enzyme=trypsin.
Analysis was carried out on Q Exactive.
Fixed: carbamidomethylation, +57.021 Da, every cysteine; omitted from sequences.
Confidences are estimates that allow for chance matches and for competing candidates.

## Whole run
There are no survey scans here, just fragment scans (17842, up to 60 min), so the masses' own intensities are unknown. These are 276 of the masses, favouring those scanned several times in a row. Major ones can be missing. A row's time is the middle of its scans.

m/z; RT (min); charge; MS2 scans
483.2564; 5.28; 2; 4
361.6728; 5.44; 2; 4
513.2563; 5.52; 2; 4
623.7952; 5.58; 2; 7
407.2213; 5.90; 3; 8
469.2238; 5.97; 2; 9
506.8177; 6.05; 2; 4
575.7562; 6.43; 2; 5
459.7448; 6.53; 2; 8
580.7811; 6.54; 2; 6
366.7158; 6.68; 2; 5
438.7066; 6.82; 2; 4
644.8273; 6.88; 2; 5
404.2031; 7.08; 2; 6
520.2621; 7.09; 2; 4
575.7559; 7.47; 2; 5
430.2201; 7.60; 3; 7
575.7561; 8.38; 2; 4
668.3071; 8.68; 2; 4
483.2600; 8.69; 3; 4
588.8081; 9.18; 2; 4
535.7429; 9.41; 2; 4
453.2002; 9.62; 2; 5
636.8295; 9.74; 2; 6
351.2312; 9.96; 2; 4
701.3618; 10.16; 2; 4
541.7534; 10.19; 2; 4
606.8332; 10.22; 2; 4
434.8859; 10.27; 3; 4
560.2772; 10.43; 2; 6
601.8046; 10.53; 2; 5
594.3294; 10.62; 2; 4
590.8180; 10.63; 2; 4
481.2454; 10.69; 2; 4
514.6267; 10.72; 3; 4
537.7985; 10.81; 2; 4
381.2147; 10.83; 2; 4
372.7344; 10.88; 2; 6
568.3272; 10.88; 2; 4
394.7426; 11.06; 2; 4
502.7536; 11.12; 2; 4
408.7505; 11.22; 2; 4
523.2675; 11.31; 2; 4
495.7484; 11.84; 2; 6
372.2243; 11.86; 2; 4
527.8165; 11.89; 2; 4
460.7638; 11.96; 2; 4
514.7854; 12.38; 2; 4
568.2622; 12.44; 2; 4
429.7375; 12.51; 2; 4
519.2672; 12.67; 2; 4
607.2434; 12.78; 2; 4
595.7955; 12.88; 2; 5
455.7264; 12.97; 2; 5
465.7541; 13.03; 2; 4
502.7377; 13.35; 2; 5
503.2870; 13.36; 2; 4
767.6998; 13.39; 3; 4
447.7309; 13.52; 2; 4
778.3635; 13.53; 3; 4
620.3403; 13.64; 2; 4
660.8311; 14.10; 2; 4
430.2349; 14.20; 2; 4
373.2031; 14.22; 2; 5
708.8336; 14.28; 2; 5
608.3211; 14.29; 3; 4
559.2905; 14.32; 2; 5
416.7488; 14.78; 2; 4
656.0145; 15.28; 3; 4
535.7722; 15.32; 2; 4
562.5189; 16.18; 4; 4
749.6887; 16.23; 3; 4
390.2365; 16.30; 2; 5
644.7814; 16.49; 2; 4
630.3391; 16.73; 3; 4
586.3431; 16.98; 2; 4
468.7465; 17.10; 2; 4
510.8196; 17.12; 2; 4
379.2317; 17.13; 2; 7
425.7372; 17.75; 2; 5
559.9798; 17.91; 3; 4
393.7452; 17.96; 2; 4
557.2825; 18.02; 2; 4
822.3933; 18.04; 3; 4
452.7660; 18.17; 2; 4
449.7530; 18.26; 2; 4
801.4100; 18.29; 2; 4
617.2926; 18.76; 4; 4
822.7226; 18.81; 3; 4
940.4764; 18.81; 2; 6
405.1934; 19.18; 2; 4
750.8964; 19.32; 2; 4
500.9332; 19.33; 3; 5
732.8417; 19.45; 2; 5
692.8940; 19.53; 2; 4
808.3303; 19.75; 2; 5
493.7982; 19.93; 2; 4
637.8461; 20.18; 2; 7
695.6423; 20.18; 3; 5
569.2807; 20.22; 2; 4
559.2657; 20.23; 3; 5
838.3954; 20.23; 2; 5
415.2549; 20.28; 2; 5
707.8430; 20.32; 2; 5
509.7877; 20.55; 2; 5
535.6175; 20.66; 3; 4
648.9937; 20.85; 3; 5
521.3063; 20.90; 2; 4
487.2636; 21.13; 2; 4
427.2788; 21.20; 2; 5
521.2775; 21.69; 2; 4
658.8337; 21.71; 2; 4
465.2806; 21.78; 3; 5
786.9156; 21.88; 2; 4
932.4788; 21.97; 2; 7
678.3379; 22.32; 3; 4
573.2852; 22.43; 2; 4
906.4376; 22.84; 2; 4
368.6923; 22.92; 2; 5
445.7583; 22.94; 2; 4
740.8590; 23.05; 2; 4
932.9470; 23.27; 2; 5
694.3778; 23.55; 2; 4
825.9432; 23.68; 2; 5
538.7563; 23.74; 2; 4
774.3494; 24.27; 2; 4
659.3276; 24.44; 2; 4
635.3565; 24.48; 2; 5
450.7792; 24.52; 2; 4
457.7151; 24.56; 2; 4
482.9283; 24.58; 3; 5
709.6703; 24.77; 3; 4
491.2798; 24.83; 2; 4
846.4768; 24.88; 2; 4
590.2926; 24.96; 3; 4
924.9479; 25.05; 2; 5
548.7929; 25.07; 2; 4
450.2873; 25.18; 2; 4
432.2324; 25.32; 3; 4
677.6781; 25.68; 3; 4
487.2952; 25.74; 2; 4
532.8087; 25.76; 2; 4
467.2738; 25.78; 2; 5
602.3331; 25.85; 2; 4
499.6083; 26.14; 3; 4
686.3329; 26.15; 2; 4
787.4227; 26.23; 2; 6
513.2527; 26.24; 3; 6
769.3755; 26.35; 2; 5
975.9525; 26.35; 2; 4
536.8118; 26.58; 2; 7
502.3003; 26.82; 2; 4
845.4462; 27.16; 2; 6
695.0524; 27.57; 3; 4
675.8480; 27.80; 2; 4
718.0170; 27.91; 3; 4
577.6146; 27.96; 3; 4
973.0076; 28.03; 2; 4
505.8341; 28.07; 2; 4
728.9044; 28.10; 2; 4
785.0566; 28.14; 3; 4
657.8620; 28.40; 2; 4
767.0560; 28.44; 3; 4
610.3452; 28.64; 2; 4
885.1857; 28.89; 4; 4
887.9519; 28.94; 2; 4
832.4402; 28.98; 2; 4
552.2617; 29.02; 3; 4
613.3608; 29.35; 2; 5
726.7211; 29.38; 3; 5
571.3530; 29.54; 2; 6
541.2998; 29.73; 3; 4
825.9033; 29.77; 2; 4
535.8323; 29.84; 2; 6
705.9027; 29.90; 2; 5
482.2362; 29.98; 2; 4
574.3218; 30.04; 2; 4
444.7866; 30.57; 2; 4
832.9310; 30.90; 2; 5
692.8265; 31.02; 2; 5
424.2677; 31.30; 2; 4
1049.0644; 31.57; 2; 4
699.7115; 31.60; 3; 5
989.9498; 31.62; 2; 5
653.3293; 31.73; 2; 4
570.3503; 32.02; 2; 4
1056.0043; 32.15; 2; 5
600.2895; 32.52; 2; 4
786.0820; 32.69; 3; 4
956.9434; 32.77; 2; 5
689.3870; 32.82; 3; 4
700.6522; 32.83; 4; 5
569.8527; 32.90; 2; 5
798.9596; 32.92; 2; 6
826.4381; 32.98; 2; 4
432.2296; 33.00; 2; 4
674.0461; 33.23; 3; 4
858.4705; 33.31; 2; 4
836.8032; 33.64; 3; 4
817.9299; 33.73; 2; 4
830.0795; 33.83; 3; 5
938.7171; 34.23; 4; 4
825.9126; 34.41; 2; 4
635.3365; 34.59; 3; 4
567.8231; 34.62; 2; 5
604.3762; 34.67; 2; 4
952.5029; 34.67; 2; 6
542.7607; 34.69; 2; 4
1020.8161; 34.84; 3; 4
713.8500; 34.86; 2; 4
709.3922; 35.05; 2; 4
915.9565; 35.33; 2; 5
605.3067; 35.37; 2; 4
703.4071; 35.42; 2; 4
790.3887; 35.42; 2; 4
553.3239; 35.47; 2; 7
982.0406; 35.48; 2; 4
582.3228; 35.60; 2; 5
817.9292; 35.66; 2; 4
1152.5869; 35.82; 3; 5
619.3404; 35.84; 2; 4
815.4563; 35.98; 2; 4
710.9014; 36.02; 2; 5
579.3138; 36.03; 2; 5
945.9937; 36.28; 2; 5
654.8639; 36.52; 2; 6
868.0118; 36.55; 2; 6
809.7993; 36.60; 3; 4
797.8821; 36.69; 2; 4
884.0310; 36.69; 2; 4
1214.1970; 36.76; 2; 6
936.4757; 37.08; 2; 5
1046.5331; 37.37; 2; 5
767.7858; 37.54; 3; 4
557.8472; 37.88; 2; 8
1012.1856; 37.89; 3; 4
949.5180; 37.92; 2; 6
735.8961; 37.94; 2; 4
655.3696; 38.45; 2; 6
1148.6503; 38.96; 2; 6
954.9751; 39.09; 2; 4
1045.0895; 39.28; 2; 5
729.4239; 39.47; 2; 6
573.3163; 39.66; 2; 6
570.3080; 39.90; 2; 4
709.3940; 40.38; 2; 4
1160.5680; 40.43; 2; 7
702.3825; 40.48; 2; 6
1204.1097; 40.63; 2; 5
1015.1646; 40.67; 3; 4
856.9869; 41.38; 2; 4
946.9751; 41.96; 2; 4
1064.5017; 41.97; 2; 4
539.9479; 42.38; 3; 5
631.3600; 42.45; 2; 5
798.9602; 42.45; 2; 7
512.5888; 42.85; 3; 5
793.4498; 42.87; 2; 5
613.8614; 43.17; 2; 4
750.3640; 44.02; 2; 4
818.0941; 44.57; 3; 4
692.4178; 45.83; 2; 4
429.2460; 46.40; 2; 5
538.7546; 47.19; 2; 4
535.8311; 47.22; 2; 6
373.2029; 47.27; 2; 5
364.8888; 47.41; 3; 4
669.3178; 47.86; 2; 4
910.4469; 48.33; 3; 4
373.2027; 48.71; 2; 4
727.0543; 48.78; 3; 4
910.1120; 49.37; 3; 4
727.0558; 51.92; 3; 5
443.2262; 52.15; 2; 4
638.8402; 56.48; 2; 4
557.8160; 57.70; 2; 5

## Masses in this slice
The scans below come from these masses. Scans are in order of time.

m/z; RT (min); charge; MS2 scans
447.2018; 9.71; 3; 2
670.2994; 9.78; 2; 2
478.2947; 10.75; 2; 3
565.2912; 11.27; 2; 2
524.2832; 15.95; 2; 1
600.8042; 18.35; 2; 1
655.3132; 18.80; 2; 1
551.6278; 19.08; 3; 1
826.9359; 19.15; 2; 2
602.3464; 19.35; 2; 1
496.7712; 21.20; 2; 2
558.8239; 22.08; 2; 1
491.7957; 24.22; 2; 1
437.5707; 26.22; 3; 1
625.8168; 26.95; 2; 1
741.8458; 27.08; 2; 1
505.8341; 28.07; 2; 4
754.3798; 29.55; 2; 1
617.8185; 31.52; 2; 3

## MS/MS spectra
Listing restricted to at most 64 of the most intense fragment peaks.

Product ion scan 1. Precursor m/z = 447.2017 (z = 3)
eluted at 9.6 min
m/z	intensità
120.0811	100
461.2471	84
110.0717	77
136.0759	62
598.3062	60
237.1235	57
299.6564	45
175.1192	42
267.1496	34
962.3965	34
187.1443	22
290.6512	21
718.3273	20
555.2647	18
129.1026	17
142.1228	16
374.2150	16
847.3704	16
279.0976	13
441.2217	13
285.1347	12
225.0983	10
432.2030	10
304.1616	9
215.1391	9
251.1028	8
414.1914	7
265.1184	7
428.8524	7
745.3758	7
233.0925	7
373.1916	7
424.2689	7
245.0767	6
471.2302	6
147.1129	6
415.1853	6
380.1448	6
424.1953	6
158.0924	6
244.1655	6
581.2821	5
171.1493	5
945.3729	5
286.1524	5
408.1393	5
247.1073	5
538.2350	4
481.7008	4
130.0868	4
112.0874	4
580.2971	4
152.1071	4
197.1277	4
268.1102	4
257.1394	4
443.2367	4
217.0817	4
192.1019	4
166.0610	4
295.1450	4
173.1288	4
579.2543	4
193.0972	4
Call: ITYDEYNHER
Estimated probability: 0.99
Peaks accounted for: 110.0717: H immonium, 112.0874: R-NH3 immonium, 136.0759: Y immonium, 158.0924: y1-NH3, 175.1192: y1, 187.1443: a2, 197.1277: b2-H2O, 215.1391: b2, 286.1524: y2-H2O, 304.1616: y2, 380.1448: internal TYD, 408.1393: internal YDE, 415.1853: y6-H2O++, 441.2217: y3, 481.7008: y7++, 538.2350: y4-NH3, 555.2647: y4, 718.3273: y5, 847.3704: y6, 945.3729: y7-NH3, 962.3965: y7

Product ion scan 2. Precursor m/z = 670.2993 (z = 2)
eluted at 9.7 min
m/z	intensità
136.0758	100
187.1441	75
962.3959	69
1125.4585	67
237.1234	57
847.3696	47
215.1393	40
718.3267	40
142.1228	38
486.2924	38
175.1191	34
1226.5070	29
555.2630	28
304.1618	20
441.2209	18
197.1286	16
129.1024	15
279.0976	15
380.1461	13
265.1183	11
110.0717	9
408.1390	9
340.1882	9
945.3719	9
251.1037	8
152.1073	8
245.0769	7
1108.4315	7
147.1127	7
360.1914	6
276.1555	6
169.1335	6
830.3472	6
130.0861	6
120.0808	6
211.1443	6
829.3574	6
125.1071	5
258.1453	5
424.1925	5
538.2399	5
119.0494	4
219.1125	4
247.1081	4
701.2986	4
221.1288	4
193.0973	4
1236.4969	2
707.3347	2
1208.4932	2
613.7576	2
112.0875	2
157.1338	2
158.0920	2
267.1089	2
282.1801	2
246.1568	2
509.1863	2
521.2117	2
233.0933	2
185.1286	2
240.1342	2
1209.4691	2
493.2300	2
Same neutral mass as scan 1, at another charge and at about the same time. Shared peaks include that scan's b2, y1, y2, y3, y4, y5, y6 and y7.
Call: ITYDEYNHER
Estimated probability: 0.99
Peaks accounted for: 110.0717: H immonium, 112.0875: R-NH3 immonium, 136.0758: Y immonium, 158.0920: y1-NH3, 175.1191: y1, 187.1441: a2, 197.1286: b2-H2O, 215.1393: b2, 237.1234: internal TY-CO, 245.0769: internal DE, 247.1081: internal TY-H2O, 251.1037: internal YD-CO, 265.1183: internal TY, 267.1089: internal HE, 279.0976: internal YD, 304.1618: y2, 360.1914: b3-H2O, 380.1461: internal TYD, 408.1390: internal YDE, 424.1925: y6++, 441.2209: y3, 493.2300: b4, 509.1863: internal TYDE, 538.2399: y4-NH3, 555.2630: y4, 613.7576: y9++, 701.2986: y5-NH3, 718.3267: y5, 829.3574: y6-H2O, 830.3472: y6-NH3, 847.3696: y6, 945.3719: y7-NH3, 962.3959: y7, 1108.4315: y8-NH3, 1125.4585: y8, 1208.4932: y9-H2O, 1226.5070: y9

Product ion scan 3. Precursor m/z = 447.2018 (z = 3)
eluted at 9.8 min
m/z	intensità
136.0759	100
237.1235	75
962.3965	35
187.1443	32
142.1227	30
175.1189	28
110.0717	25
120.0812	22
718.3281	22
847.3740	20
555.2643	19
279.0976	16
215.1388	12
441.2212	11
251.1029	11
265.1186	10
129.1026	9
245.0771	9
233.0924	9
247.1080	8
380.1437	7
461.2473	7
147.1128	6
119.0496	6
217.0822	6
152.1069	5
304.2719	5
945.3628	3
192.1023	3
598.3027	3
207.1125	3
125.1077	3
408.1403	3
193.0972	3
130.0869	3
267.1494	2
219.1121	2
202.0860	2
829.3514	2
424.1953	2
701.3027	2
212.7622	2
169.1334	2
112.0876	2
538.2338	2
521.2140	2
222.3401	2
Same precursor as scan 1 and at about the same time. The peaks in common include scan 1's b2, y1, y3, y4, y5, y6 and y7.
Call: ITYDEYNHER
Estimated probability: 0.99
Peaks accounted for: 110.0717: H immonium, 112.0876: R-NH3 immonium, 136.0759: Y immonium, 175.1189: y1, 187.1443: a2, 215.1388: b2, 217.0822: internal DE-CO, 237.1235: internal TY-CO, 245.0771: internal DE, 247.1080: internal TY-H2O, 251.1029: internal YD-CO, 265.1186: internal TY, 279.0976: internal YD, 380.1437: internal TYD, 408.1403: internal YDE, 441.2212: y3, 538.2338: y4-NH3, 555.2643: y4, 701.3027: y5-NH3, 718.3281: y5, 829.3514: y6-H2O, 847.3740: y6, 945.3628: y7-NH3, 962.3965: y7

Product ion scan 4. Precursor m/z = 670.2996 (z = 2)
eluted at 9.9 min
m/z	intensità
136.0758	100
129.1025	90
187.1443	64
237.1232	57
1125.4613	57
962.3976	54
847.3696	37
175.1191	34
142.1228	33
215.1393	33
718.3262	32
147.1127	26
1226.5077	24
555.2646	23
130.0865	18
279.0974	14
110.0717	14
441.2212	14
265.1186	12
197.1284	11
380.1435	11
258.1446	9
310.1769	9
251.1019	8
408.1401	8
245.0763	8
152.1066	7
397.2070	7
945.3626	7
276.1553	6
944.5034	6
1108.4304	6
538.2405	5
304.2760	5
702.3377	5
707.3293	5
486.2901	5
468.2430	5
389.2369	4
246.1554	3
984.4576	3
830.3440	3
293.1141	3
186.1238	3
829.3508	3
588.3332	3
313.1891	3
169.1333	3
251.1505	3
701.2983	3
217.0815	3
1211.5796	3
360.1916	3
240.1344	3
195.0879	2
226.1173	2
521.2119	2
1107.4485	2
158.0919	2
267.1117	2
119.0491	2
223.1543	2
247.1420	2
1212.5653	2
The same precursor as scan 2 and at about the same time. The peaks in common include that scan's y1, y3, y4, y5, y6, y7, y8 and y9.
Call: ITYDEYNHER
Estimated probability: 0.99
Peaks accounted for: 110.0717: H immonium, 136.0758: Y immonium, 158.0919: y1-NH3, 175.1191: y1, 187.1443: a2, 197.1284: b2-H2O, 215.1393: b2, 217.0815: internal DE-CO, 237.1232: internal TY-CO, 245.0763: internal DE, 251.1019: internal YD-CO, 265.1186: internal TY, 267.1117: internal HE, 279.0974: internal YD, 293.1141: internal EY, 360.1916: b3-H2O, 380.1435: internal TYD, 408.1401: internal YDE, 441.2212: y3, 538.2405: y4-NH3, 555.2646: y4, 701.2983: y5-NH3, 718.3262: y5, 830.3440: y6-NH3, 847.3696: y6, 945.3626: y7-NH3, 962.3976: y7, 1107.4485: y8-H2O, 1108.4304: y8-NH3, 1125.4613: y8, 1226.5077: y9

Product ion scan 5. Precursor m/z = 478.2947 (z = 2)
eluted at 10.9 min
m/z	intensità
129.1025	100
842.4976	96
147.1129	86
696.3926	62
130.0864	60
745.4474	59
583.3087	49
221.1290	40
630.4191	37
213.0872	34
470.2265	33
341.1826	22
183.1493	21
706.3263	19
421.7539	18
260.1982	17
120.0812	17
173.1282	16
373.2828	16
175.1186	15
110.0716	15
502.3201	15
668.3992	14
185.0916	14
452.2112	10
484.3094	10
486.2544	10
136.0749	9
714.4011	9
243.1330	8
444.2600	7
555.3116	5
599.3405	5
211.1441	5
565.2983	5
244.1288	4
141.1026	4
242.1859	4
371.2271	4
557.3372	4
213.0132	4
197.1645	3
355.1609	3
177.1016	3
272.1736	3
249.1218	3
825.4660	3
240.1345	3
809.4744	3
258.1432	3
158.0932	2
Call: IPDKEILK
Estimated probability: 0.98
Peaks accounted for: 129.1025: y1-H2O, 130.0864: y1-NH3, 147.1129: y1, 183.1493: a2, 185.0916: internal PD-CO, 211.1441: b2, 213.0872: internal PD, 240.1345: internal KE-H2O, 242.1859: y2-H2O, 243.1330: internal EI, 244.1288: internal DK, 258.1432: internal KE, 260.1982: y2, 341.1826: internal PDK, 371.2271: internal KEI, 373.2828: y3, 421.7539: y7++, 470.2265: internal PDKE, 484.3094: y4-H2O, 486.2544: internal DKEI, 502.3201: y4, 555.3116: a5, 565.2983: b5-H2O, 583.3087: b5, 630.4191: y5, 668.3992: a6, 696.3926: b6, 745.4474: y6, 809.4744: b7, 825.4660: y7-NH3, 842.4976: y7

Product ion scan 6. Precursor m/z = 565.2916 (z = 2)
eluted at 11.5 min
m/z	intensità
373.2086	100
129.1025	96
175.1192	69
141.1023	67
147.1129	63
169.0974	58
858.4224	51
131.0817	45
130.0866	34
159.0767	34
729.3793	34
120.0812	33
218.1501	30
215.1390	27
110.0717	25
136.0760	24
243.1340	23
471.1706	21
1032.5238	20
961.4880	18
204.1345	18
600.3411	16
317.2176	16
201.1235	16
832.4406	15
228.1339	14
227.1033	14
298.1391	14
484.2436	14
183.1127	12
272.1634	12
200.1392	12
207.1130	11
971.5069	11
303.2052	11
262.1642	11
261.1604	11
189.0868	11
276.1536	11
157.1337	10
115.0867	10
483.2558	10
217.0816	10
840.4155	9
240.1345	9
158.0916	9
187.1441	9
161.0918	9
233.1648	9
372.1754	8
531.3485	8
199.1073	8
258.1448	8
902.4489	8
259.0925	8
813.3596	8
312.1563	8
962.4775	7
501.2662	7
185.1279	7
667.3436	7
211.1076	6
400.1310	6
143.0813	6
Call: SAIEEVQPEK
Estimated probability: 0.99
Peaks accounted for: 129.1025: y1-H2O, 130.0866: y1-NH3, 131.0817: a2, 147.1129: y1, 159.0767: b2, 258.1448: y2-H2O, 272.1634: b3, 276.1536: y2, 372.1754: internal IEE, 373.2086: y3, 483.2558: y4-H2O, 484.2436: y4-NH3, 501.2662: y4, 600.3411: y5, 729.3793: y6, 840.4155: y7-H2O, 858.4224: y7, 971.5069: y8

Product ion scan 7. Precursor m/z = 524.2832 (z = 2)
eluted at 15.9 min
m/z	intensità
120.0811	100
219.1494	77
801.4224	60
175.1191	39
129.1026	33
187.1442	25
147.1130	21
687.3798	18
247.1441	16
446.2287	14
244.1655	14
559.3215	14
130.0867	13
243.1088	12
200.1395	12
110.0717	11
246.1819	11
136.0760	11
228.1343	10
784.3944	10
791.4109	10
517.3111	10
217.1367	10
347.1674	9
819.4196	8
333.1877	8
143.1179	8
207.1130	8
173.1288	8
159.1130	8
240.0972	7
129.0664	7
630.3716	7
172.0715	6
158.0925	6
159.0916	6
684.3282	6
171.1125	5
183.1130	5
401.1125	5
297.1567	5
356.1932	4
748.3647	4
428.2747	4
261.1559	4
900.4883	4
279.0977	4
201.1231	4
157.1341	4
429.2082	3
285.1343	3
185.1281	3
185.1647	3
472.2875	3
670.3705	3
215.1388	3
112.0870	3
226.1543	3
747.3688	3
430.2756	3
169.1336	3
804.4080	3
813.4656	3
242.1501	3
Call: FVNGAIVGDR
Estimated probability: 0.99
Peaks accounted for: 112.0870: R-NH3 immonium, 120.0811: F immonium, 129.0664: internal GA, 157.1341: internal AI-CO, 158.0925: y1-NH3, 172.0715: internal NG, 175.1191: y1, 185.1281: internal AI, 219.1494: a2, 242.1501: internal GAI, 243.1088: internal NGA, 247.1441: b2, 347.1674: y3, 356.1932: internal NGAI, 429.2082: y4-NH3, 559.3215: y5, 687.3798: y7, 784.3944: y8-NH3, 801.4224: y8, 900.4883: y9

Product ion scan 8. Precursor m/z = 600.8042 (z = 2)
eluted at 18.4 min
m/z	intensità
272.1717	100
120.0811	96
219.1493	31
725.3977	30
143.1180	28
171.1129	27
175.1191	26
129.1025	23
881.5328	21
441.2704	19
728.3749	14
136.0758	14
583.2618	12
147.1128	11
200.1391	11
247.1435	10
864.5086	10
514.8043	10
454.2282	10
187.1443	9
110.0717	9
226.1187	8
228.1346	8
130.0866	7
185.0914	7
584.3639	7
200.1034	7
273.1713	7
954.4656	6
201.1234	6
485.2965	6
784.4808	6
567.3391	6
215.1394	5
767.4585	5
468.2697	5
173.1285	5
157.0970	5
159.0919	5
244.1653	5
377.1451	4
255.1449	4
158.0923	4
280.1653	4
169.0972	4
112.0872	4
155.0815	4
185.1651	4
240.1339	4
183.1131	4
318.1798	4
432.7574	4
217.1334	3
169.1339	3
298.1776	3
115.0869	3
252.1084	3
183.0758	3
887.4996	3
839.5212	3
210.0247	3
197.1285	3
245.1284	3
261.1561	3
Call: VFNDPQLDPR
Estimated probability: 0.90
Peaks accounted for: 112.0872: R-NH3 immonium, 120.0811: F immonium, 158.0923: y1-NH3, 175.1191: y1, 219.1493: a2, 226.1187: internal PQ, 247.1435: b2, 255.1449: y2-NH3, 272.1717: y2, 377.1451: internal FND, 454.2282: internal DPQL, 725.3977: y6, 954.4656: y8

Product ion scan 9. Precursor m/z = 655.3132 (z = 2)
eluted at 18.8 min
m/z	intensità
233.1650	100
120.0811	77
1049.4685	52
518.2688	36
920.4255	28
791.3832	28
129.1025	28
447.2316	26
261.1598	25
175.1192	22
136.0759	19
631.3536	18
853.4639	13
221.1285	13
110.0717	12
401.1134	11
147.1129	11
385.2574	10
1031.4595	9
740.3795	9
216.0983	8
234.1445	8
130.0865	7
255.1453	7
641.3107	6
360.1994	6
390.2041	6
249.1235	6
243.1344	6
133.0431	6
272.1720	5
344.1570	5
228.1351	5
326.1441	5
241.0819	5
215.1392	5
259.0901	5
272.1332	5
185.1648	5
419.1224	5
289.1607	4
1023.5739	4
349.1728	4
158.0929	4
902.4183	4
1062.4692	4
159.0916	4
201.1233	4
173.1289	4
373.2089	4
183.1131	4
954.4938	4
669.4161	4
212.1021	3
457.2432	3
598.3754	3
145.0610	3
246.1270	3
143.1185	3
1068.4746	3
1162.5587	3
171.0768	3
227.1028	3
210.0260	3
Call: FLEECLASANR
Estimated probability: 0.99
Peaks accounted for: 120.0811: F immonium, 133.0431: C(cam) immonium, 158.0929: y1-NH3, 175.1192: y1, 215.1392: internal LE-CO, 233.1650: a2, 243.1344: internal LE, 261.1598: b2, 272.1332: y2-NH3, 289.1607: y2, 344.1570: internal ASAN, 360.1994: y3, 390.2041: b3, 401.1134: internal EEC-H2O, 419.1224: internal EEC, 447.2316: y4, 518.2688: y5, 631.3536: y6, 791.3832: y7, 902.4183: y8-H2O, 920.4255: y8, 1031.4595: y9-H2O, 1049.4685: y9, 1162.5587: y10

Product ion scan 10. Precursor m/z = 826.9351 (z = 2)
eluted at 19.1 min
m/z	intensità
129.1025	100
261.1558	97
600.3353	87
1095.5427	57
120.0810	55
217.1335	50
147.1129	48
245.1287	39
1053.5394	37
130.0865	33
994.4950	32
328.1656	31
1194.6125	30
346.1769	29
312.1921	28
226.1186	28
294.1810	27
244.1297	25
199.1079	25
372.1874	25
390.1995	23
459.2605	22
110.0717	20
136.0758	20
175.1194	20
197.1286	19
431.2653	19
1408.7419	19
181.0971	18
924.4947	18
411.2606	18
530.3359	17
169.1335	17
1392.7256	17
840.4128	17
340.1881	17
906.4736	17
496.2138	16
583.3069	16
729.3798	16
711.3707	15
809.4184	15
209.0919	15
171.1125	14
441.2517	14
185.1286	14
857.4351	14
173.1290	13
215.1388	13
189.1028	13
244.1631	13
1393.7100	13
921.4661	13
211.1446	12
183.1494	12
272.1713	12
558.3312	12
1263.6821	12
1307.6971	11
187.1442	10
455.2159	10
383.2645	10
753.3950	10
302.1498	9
Call: FPTLVTHQEPLENK
Estimated probability: 0.99
Peaks accounted for: 110.0717: H immonium, 120.0810: F immonium, 129.1025: y1-H2O, 130.0865: y1-NH3, 147.1129: y1, 171.1125: internal PT-CO, 181.0971: internal PT-H2O, 183.1494: internal PL-CO, 187.1442: internal TL-CO, 197.1286: internal TL-H2O, 199.1079: internal PT, 211.1446: internal PL, 215.1388: internal TL, 217.1335: a2, 244.1297: y2-NH3, 245.1287: b2, 261.1558: y2, 294.1810: internal PTL-H2O, 312.1921: internal PTL, 328.1656: b3-H2O, 340.1881: internal EPL, 346.1769: b3, 372.1874: y3-H2O, 390.1995: y3, 411.2606: internal PTLV, 431.2653: a4, 441.2517: b4-H2O, 459.2605: b4, 496.2138: internal THQE, 530.3359: a5, 558.3312: b5, 583.3069: y5-NH3, 600.3353: y5, 711.3707: y6-H2O, 729.3798: y6, 753.3950: y13++, 840.4128: y7-NH3, 857.4351: y7, 924.4947: b8, 994.4950: y8, 1053.5394: b9, 1095.5427: y9, 1194.6125: y10, 1263.6821: b11, 1307.6971: y11, 1392.7256: b12, 1408.7419: y12

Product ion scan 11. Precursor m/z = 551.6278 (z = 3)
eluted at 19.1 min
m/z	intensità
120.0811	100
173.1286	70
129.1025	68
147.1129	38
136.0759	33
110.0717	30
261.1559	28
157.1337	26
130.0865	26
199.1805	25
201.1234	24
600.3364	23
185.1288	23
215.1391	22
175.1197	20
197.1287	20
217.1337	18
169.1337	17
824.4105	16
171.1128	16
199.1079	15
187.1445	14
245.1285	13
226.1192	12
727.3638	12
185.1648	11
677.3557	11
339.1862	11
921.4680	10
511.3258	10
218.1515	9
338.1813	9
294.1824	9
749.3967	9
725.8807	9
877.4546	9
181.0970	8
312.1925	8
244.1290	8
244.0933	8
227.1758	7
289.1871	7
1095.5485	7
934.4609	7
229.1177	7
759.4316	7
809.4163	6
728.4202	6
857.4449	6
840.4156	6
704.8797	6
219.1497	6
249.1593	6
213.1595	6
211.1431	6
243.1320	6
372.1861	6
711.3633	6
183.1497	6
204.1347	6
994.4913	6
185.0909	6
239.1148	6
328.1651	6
Same neutral mass as scan 10, in a different charge state and at about the same time. The peaks in common include that scan's b2, y1, y2, y5, y7, y8 and y9.
Call: FPTLVTHQEPLENK
Estimated probability: 0.99
Peaks accounted for: 110.0717: H immonium, 120.0811: F immonium, 129.1025: y1-H2O, 130.0865: y1-NH3, 147.1129: y1, 217.1337: a2, 244.1290: y2-NH3, 245.1285: b2, 261.1559: y2, 294.1824: internal PTL-H2O, 312.1925: internal PTL, 328.1651: b3-H2O, 338.1813: internal VTH, 372.1861: y3-H2O, 600.3364: y5, 704.8797: y12++, 711.3633: y6-H2O, 840.4156: y7-NH3, 857.4449: y7, 994.4913: y8, 1095.5485: y9

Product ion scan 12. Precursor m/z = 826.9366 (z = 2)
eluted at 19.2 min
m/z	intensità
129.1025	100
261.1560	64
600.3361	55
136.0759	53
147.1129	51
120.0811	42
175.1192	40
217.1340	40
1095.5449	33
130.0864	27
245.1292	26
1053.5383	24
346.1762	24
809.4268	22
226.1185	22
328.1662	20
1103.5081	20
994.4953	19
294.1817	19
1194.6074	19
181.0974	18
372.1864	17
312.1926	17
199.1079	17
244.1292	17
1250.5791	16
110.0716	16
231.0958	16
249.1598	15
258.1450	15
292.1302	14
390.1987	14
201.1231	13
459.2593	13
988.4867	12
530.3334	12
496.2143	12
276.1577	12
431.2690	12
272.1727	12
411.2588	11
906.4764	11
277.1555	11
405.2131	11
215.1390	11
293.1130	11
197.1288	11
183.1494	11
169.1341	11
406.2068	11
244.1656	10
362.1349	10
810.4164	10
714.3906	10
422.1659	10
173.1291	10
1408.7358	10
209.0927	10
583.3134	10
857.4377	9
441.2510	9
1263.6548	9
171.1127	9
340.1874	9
The same neutral mass as scan 11, in a different charge state and at about the same time. Shared peaks include that scan's b2, y1, y2, y5, y7, y8 and y9.
Call: FPTLVTHQEPLENK
Estimated probability: 0.99
Peaks accounted for: 110.0716: H immonium, 120.0811: F immonium, 129.1025: y1-H2O, 130.0864: y1-NH3, 147.1129: y1, 171.1127: internal PT-CO, 173.1291: internal VT-CO, 181.0974: internal PT-H2O, 197.1288: internal TL-H2O, 199.1079: internal PT, 201.1231: internal VT, 215.1390: internal TL, 217.1340: a2, 244.1292: y2-NH3, 245.1292: b2, 261.1560: y2, 294.1817: internal PTL-H2O, 312.1926: internal PTL, 328.1662: b3-H2O, 340.1874: internal EPL, 346.1762: b3, 372.1864: y3-H2O, 390.1987: y3, 411.2588: internal PTLV, 431.2690: a4, 441.2510: b4-H2O, 459.2593: b4, 496.2143: internal THQE, 583.3134: y5-NH3, 600.3361: y5, 857.4377: y7, 906.4764: b8-H2O, 994.4953: y8, 1053.5383: b9, 1095.5449: y9, 1194.6074: y10, 1408.7358: y12

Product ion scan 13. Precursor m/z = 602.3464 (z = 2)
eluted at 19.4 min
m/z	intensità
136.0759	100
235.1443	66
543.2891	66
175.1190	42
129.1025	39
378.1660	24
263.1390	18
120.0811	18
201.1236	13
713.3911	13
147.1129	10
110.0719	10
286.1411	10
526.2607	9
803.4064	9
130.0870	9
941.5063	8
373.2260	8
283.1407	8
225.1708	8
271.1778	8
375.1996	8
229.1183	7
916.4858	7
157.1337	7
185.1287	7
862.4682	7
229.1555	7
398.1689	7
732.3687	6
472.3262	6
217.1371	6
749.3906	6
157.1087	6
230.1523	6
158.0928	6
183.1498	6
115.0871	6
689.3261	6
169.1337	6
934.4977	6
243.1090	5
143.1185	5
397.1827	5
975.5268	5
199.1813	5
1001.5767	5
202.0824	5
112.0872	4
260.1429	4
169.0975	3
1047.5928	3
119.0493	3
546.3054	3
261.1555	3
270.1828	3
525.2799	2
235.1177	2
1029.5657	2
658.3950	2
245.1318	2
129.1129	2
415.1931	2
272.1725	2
Call: RIFEGEALLR
Estimated probability: 0.90
Peaks accounted for: 112.0872: R-NH3 immonium, 120.0811: F immonium, 129.1129: a1, 157.1087: y1-H2O, 158.0928: y1-NH3, 175.1190: y1, 271.1778: y2-NH3, 472.3262: y4, 546.3054: b4, 658.3950: y6, 732.3687: b6, 803.4064: b7, 916.4858: b8, 934.4977: y8, 1001.5767: a9, 1029.5657: b9, 1047.5928: y9
Apparently also in the isolation window: YVDIGIPANNK, charge 2, m/z 602.32; its peaks: 147.1129: y1, 261.1555: y2, 263.1390: b2, 375.1996: y3, 378.1660: b3, 543.2891: y5, 713.3911: y7, 941.5063: y9

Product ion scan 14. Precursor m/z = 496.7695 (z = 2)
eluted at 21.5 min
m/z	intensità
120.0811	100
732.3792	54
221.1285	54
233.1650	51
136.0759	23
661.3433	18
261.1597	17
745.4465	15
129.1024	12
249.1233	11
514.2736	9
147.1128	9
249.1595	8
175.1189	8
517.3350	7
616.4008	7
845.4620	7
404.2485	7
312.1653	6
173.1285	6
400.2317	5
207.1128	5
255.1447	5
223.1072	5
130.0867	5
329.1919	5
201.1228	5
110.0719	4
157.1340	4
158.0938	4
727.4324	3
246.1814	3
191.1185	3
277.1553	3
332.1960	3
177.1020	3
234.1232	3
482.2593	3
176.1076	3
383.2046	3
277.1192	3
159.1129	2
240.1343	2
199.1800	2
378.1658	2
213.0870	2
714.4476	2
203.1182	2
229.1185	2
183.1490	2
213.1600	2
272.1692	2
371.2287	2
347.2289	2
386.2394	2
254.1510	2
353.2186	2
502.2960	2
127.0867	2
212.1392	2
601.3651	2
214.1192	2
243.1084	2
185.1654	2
Call: FLAFNAGPR
Estimated probability: 0.50
Close rivals: FIAFNAGPR 0.50
I/L variants: identical fragment masses.
Peaks accounted for (best match): 120.0811: F immonium, 158.0938: y1-NH3, 175.1189: y1, 233.1650: a2, 243.1084: internal NAG, 249.1233: y5-NH3++, 255.1447: y2-NH3, 261.1597: b2, 272.1692: y2, 312.1653: y3-NH3, 329.1919: y3, 332.1960: b3, 383.2046: y4-NH3, 400.2317: y4, 514.2736: y5, 661.3433: y6, 732.3792: y7, 845.4620: y8

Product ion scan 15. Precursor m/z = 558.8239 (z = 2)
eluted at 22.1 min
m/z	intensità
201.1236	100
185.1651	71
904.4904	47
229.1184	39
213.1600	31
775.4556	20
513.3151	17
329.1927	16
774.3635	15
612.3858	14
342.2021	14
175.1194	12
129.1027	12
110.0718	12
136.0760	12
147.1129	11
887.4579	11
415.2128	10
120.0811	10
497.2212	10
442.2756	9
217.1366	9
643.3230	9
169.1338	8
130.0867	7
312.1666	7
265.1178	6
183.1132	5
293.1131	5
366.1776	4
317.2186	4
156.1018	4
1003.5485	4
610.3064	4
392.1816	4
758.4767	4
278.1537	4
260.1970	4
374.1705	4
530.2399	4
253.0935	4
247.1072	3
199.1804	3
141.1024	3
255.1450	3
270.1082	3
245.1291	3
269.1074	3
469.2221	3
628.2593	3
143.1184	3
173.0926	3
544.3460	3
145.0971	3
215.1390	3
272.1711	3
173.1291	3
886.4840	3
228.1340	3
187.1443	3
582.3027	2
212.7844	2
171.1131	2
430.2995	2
Call: LVEYVAIGPR
Estimated probability: 0.99
Peaks accounted for: 136.0760: Y immonium, 143.1184: internal VA-CO, 171.1131: internal VA, 175.1194: y1, 185.1651: a2, 201.1236: internal VE-CO, 213.1600: b2, 229.1184: internal VE, 255.1450: y2-NH3, 265.1178: internal EY-CO, 272.1711: y2, 293.1131: internal EY, 312.1666: y3-NH3, 329.1927: y3, 342.2021: b3, 374.1705: internal VEY-H2O, 392.1816: internal VEY, 442.2756: y4, 513.3151: y5, 612.3858: y6, 775.4556: y7, 886.4840: y8-H2O, 887.4579: y8-NH3, 904.4904: y8, 1003.5485: y9

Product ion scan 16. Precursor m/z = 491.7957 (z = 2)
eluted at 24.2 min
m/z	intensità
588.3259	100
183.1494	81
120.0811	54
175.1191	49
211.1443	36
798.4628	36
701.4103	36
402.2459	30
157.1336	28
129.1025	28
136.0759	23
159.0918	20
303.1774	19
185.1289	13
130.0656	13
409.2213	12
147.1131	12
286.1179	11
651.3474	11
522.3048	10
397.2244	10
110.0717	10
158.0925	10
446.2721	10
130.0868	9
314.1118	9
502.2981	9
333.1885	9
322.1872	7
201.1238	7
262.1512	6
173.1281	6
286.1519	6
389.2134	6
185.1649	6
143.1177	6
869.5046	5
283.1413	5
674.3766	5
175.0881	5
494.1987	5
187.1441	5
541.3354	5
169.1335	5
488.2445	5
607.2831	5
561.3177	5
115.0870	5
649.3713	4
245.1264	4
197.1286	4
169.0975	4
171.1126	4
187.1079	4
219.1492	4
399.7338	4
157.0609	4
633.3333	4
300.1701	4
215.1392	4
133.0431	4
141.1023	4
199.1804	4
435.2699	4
Call: LAPLWVGAR
Estimated probability: 0.99
Peaks accounted for: 141.1023: internal AP-CO, 157.1336: a2, 158.0925: y1-NH3, 159.0918: W immonium, 169.0975: internal AP, 175.1191: y1, 183.1494: internal PL-CO, 185.1289: b2, 211.1443: internal PL, 286.1519: y3-NH3, 300.1701: internal LW, 303.1774: y3, 397.2244: internal PLW, 399.7338: y7++, 402.2459: y4, 588.3259: y5, 701.4103: y6, 798.4628: y7, 869.5046: y8

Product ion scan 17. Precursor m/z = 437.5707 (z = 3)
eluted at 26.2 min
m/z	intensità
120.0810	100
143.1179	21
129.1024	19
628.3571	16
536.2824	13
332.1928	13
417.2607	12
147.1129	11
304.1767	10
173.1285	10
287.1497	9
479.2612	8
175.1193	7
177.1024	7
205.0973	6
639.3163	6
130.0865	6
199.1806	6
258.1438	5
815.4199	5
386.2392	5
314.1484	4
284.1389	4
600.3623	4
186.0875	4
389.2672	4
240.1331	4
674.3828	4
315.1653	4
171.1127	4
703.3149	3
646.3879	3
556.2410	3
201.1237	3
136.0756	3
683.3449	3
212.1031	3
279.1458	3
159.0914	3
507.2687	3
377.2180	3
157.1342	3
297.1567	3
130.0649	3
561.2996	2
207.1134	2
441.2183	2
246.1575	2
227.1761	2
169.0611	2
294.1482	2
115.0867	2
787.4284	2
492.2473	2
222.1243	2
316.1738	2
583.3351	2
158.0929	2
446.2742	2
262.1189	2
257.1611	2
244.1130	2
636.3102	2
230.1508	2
Call: FRLPNFGFGQK
Estimated probability: 0.99
Peaks accounted for: 120.0810: F immonium, 129.1024: y1-H2O, 130.0865: y1-NH3, 147.1129: y1, 158.0929: internal GQ-CO, 177.1024: internal FG-CO, 186.0875: internal GQ, 205.0973: internal FG, 212.1031: internal PN, 240.1331: y4++, 257.1611: y2-H2O, 258.1438: y2-NH3, 262.1189: internal NF, 287.1497: b2-NH3, 304.1767: b2, 315.1653: y3-NH3, 332.1928: y3, 389.2672: a3, 417.2607: b3, 479.2612: y4, 536.2824: y5, 600.3623: a5, 628.3571: b5, 683.3449: y6, 815.4199: b7-NH3

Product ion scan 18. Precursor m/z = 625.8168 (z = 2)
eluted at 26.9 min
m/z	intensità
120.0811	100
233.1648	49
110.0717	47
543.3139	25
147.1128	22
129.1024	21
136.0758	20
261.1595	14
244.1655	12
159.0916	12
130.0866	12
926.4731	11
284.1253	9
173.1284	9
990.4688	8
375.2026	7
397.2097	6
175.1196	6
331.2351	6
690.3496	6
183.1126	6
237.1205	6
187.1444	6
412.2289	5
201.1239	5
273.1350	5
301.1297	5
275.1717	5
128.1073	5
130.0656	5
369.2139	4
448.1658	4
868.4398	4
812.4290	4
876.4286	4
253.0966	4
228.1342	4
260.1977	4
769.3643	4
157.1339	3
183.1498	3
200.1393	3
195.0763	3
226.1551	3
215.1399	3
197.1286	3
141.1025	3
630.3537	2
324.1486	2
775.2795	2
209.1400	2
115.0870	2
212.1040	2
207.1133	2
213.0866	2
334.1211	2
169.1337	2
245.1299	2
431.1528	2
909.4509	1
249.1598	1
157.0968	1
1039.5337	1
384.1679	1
Call: FLNWM[Oxidation]PDALK
Estimated probability: 0.50
Close rivals: FLNWM[Oxidation]PDAIK 0.50
I/L variants: identical fragment masses.
Peaks accounted for (best match): 120.0811: F immonium, 129.1024: y1-H2O, 130.0866: y1-NH3, 147.1128: y1, 159.0916: W immonium, 200.1393: internal LN-CO, 213.0866: internal PD, 228.1342: internal LN, 233.1648: a2, 260.1977: y2, 261.1595: b2, 273.1350: internal NW-CO, 284.1253: internal PDA, 301.1297: internal NW, 331.2351: y3, 334.1211: internal WM[Oxidation], 375.2026: b3, 397.2097: internal PDAL, 448.1658: internal NWM[Oxidation], 543.3139: y5, 690.3496: y6, 812.4290: y7-CH4SO, 876.4286: y7, 926.4731: y8-CH4SO, 990.4688: y8

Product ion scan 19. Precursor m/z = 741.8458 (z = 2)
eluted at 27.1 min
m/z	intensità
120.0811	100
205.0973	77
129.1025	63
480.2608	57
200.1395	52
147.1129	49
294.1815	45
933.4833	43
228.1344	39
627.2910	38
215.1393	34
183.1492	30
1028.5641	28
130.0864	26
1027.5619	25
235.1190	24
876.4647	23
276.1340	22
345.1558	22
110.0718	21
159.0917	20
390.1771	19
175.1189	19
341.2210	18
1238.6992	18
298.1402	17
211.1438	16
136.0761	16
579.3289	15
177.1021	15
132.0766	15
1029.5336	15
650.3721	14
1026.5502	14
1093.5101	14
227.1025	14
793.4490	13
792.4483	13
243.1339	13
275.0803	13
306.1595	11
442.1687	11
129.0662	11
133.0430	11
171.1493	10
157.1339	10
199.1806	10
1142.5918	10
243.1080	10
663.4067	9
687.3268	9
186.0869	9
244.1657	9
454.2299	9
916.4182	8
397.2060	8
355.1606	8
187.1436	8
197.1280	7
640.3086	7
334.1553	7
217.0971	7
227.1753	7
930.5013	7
Call: FGANCGPEAVWFK
Estimated probability: 0.99
Peaks accounted for: 120.0811: F immonium, 129.0662: internal GA, 129.1025: y1-H2O, 130.0864: y1-NH3, 133.0430: C(cam) immonium, 147.1129: y1, 159.0917: W immonium, 177.1021: a2, 186.0869: internal AN, 205.0973: b2, 227.1025: internal PE, 243.1080: internal GAN, 275.0803: internal NC, 276.1340: b3, 294.1815: y2, 298.1402: internal PEA, 306.1595: internal WF-CO, 334.1553: internal WF, 355.1606: internal GPEA, 390.1771: b4, 397.2060: internal PEAV, 480.2608: y3, 579.3289: y4, 650.3721: y5, 876.4647: y7, 933.4833: y8, 1093.5101: y9

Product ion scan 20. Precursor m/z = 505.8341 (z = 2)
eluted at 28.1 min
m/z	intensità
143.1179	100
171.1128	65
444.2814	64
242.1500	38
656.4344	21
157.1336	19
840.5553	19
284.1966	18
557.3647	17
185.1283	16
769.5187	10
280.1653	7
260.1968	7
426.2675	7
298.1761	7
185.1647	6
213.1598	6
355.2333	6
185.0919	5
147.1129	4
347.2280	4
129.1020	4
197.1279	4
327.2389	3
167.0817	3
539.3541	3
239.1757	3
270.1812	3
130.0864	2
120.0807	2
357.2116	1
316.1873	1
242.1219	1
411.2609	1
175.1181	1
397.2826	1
Call: GLALSPVLLK
Estimated probability: 0.85
Close rivals: something unlisted 0.15
Peaks accounted for: 129.1020: y1-H2O, 130.0864: y1-NH3, 143.1179: a2, 147.1129: y1, 157.1336: internal LA-CO, 167.0817: internal SP-H2O, 171.1128: b2, 185.0919: internal SP, 185.1283: internal LA, 185.1647: internal VL-CO, 197.1279: internal PV, 213.1598: internal VL, 242.1500: b3, 260.1968: y2, 280.1653: internal LSP-H2O, 298.1761: internal LSP, 327.2389: a4, 355.2333: b4, 656.4344: y6, 769.5187: y7, 840.5553: y8

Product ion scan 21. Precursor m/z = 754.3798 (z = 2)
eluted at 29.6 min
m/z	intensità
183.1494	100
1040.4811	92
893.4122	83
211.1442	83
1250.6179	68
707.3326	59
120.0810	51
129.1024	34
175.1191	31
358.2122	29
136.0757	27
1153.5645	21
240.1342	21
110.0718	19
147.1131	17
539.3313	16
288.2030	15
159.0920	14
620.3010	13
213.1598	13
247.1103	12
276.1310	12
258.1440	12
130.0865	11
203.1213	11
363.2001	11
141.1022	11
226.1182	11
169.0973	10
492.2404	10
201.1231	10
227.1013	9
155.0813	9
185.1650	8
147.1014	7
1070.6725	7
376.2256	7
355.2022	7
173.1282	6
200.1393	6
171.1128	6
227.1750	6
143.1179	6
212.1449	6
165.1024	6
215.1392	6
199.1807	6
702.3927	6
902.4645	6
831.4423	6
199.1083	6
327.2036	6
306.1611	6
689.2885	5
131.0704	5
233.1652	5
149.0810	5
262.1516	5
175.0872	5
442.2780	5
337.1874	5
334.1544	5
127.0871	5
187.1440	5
Call: GSIPLFWSQETSR
Estimated probability: 0.99
Peaks accounted for: 120.0810: F immonium, 159.0920: W immonium, 173.1282: internal SI-CO, 175.1191: y1, 183.1494: internal IP-CO, 201.1231: internal SI, 211.1442: internal IP, 212.1449: internal IP isotope, 240.1342: b3-H2O, 258.1440: b3, 262.1516: y2, 306.1611: internal FW-CO, 327.2036: a4, 334.1544: internal FW, 337.1874: b4-H2O, 355.2022: b4, 358.2122: internal PLF, 363.2001: y3, 492.2404: y4, 620.3010: y5, 707.3326: y6, 893.4122: y7, 1040.4811: y8, 1153.5645: y9, 1250.6179: y10
Apparently also in the isolation window: MVPTKPMVVETFAEYPPLGR, charge 3, m/z 754.73; its peaks: 442.2780: y4, 539.3313: y5, 702.3927: y6, 831.4423: y7

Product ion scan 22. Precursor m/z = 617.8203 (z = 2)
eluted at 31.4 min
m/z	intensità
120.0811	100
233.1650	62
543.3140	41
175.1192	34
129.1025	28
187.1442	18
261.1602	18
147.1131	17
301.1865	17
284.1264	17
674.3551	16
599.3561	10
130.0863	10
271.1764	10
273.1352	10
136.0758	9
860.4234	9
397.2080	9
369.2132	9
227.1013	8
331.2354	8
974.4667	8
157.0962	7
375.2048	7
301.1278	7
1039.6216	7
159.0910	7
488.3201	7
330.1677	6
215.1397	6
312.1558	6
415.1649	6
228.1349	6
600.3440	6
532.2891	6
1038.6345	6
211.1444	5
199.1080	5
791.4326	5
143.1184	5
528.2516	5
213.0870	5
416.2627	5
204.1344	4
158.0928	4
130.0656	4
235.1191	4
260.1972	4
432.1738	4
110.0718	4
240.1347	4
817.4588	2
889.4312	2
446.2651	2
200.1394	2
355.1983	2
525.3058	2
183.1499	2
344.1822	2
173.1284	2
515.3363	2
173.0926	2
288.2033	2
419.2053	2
Call: FLNWMPDALK
Estimated probability: 0.50
Close rivals: FLNWMPDAIK 0.50
I/L variants: identical fragment masses.
Peaks accounted for (best match): 120.0811: F immonium, 129.1025: y1-H2O, 130.0863: y1-NH3, 147.1131: y1, 159.0910: W immonium, 200.1394: internal LN-CO, 213.0870: internal PD, 228.1349: internal LN, 233.1650: a2, 260.1972: y2, 261.1602: b2, 273.1352: internal NW-CO, 284.1264: internal PDA, 301.1278: internal NW, 331.2354: y3, 375.2048: b3, 397.2080: internal PDAL, 415.1649: internal MPDA, 432.1738: internal NWM, 446.2651: y4, 525.3058: y5-H2O, 543.3140: y5, 674.3551: y6, 974.4667: y8

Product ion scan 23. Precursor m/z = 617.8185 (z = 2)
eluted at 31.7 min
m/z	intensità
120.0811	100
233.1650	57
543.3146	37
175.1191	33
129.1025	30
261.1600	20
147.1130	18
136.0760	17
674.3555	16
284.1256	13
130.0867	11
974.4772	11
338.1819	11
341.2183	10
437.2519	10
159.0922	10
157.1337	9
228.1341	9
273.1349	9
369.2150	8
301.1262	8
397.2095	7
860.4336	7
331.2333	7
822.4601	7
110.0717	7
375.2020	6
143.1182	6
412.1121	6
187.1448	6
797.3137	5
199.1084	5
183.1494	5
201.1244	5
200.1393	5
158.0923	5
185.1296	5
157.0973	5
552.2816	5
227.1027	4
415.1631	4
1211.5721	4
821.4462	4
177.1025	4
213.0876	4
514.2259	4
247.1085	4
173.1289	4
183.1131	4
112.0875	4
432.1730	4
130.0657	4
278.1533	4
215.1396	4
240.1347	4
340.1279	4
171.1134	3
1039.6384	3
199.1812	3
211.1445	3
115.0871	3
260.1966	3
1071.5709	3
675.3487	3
Call: FLNWMPDALK
Estimated probability: 0.50
Close rivals: FLNWMPDAIK 0.50
I/L variants: identical fragment masses.
Peaks accounted for (best match): 120.0811: F immonium, 129.1025: y1-H2O, 130.0867: y1-NH3, 147.1130: y1, 157.1337: internal AL-CO, 159.0922: W immonium, 185.1296: internal AL, 200.1393: internal LN-CO, 213.0876: internal PD, 228.1341: internal LN, 233.1650: a2, 260.1966: y2, 261.1600: b2, 284.1256: internal PDA, 331.2333: y3, 375.2020: b3, 397.2095: internal PDAL, 415.1631: internal MPDA, 432.1730: internal NWM, 543.3146: y5, 674.3555: y6, 860.4336: y7, 974.4772: y8

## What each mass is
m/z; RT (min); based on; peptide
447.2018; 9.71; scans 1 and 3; ITYDEYNHER
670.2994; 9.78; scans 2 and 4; ITYDEYNHER
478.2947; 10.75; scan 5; IPDKEILK
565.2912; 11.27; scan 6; SAIEEVQPEK
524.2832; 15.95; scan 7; FVNGAIVGDR
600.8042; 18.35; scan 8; VFNDPQLDPR
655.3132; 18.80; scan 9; FLEECLASANR
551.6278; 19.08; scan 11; FPTLVTHQEPLENK
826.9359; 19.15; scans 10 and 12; FPTLVTHQEPLENK
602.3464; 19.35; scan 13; RIFEGEALLR
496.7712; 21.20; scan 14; FLAFNAGPR (I or L uncertain)
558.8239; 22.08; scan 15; LVEYVAIGPR
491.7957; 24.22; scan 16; LAPLWVGAR
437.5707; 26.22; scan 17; FRLPNFGFGQK
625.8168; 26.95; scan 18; FLNWM[Oxidation]PDALK (I or L uncertain)
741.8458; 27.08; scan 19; FGANCGPEAVWFK
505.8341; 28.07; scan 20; GLALSPVLLK
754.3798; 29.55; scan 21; GSIPLFWSQETSR
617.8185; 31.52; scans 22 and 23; FLNWMPDALK (I or L uncertain)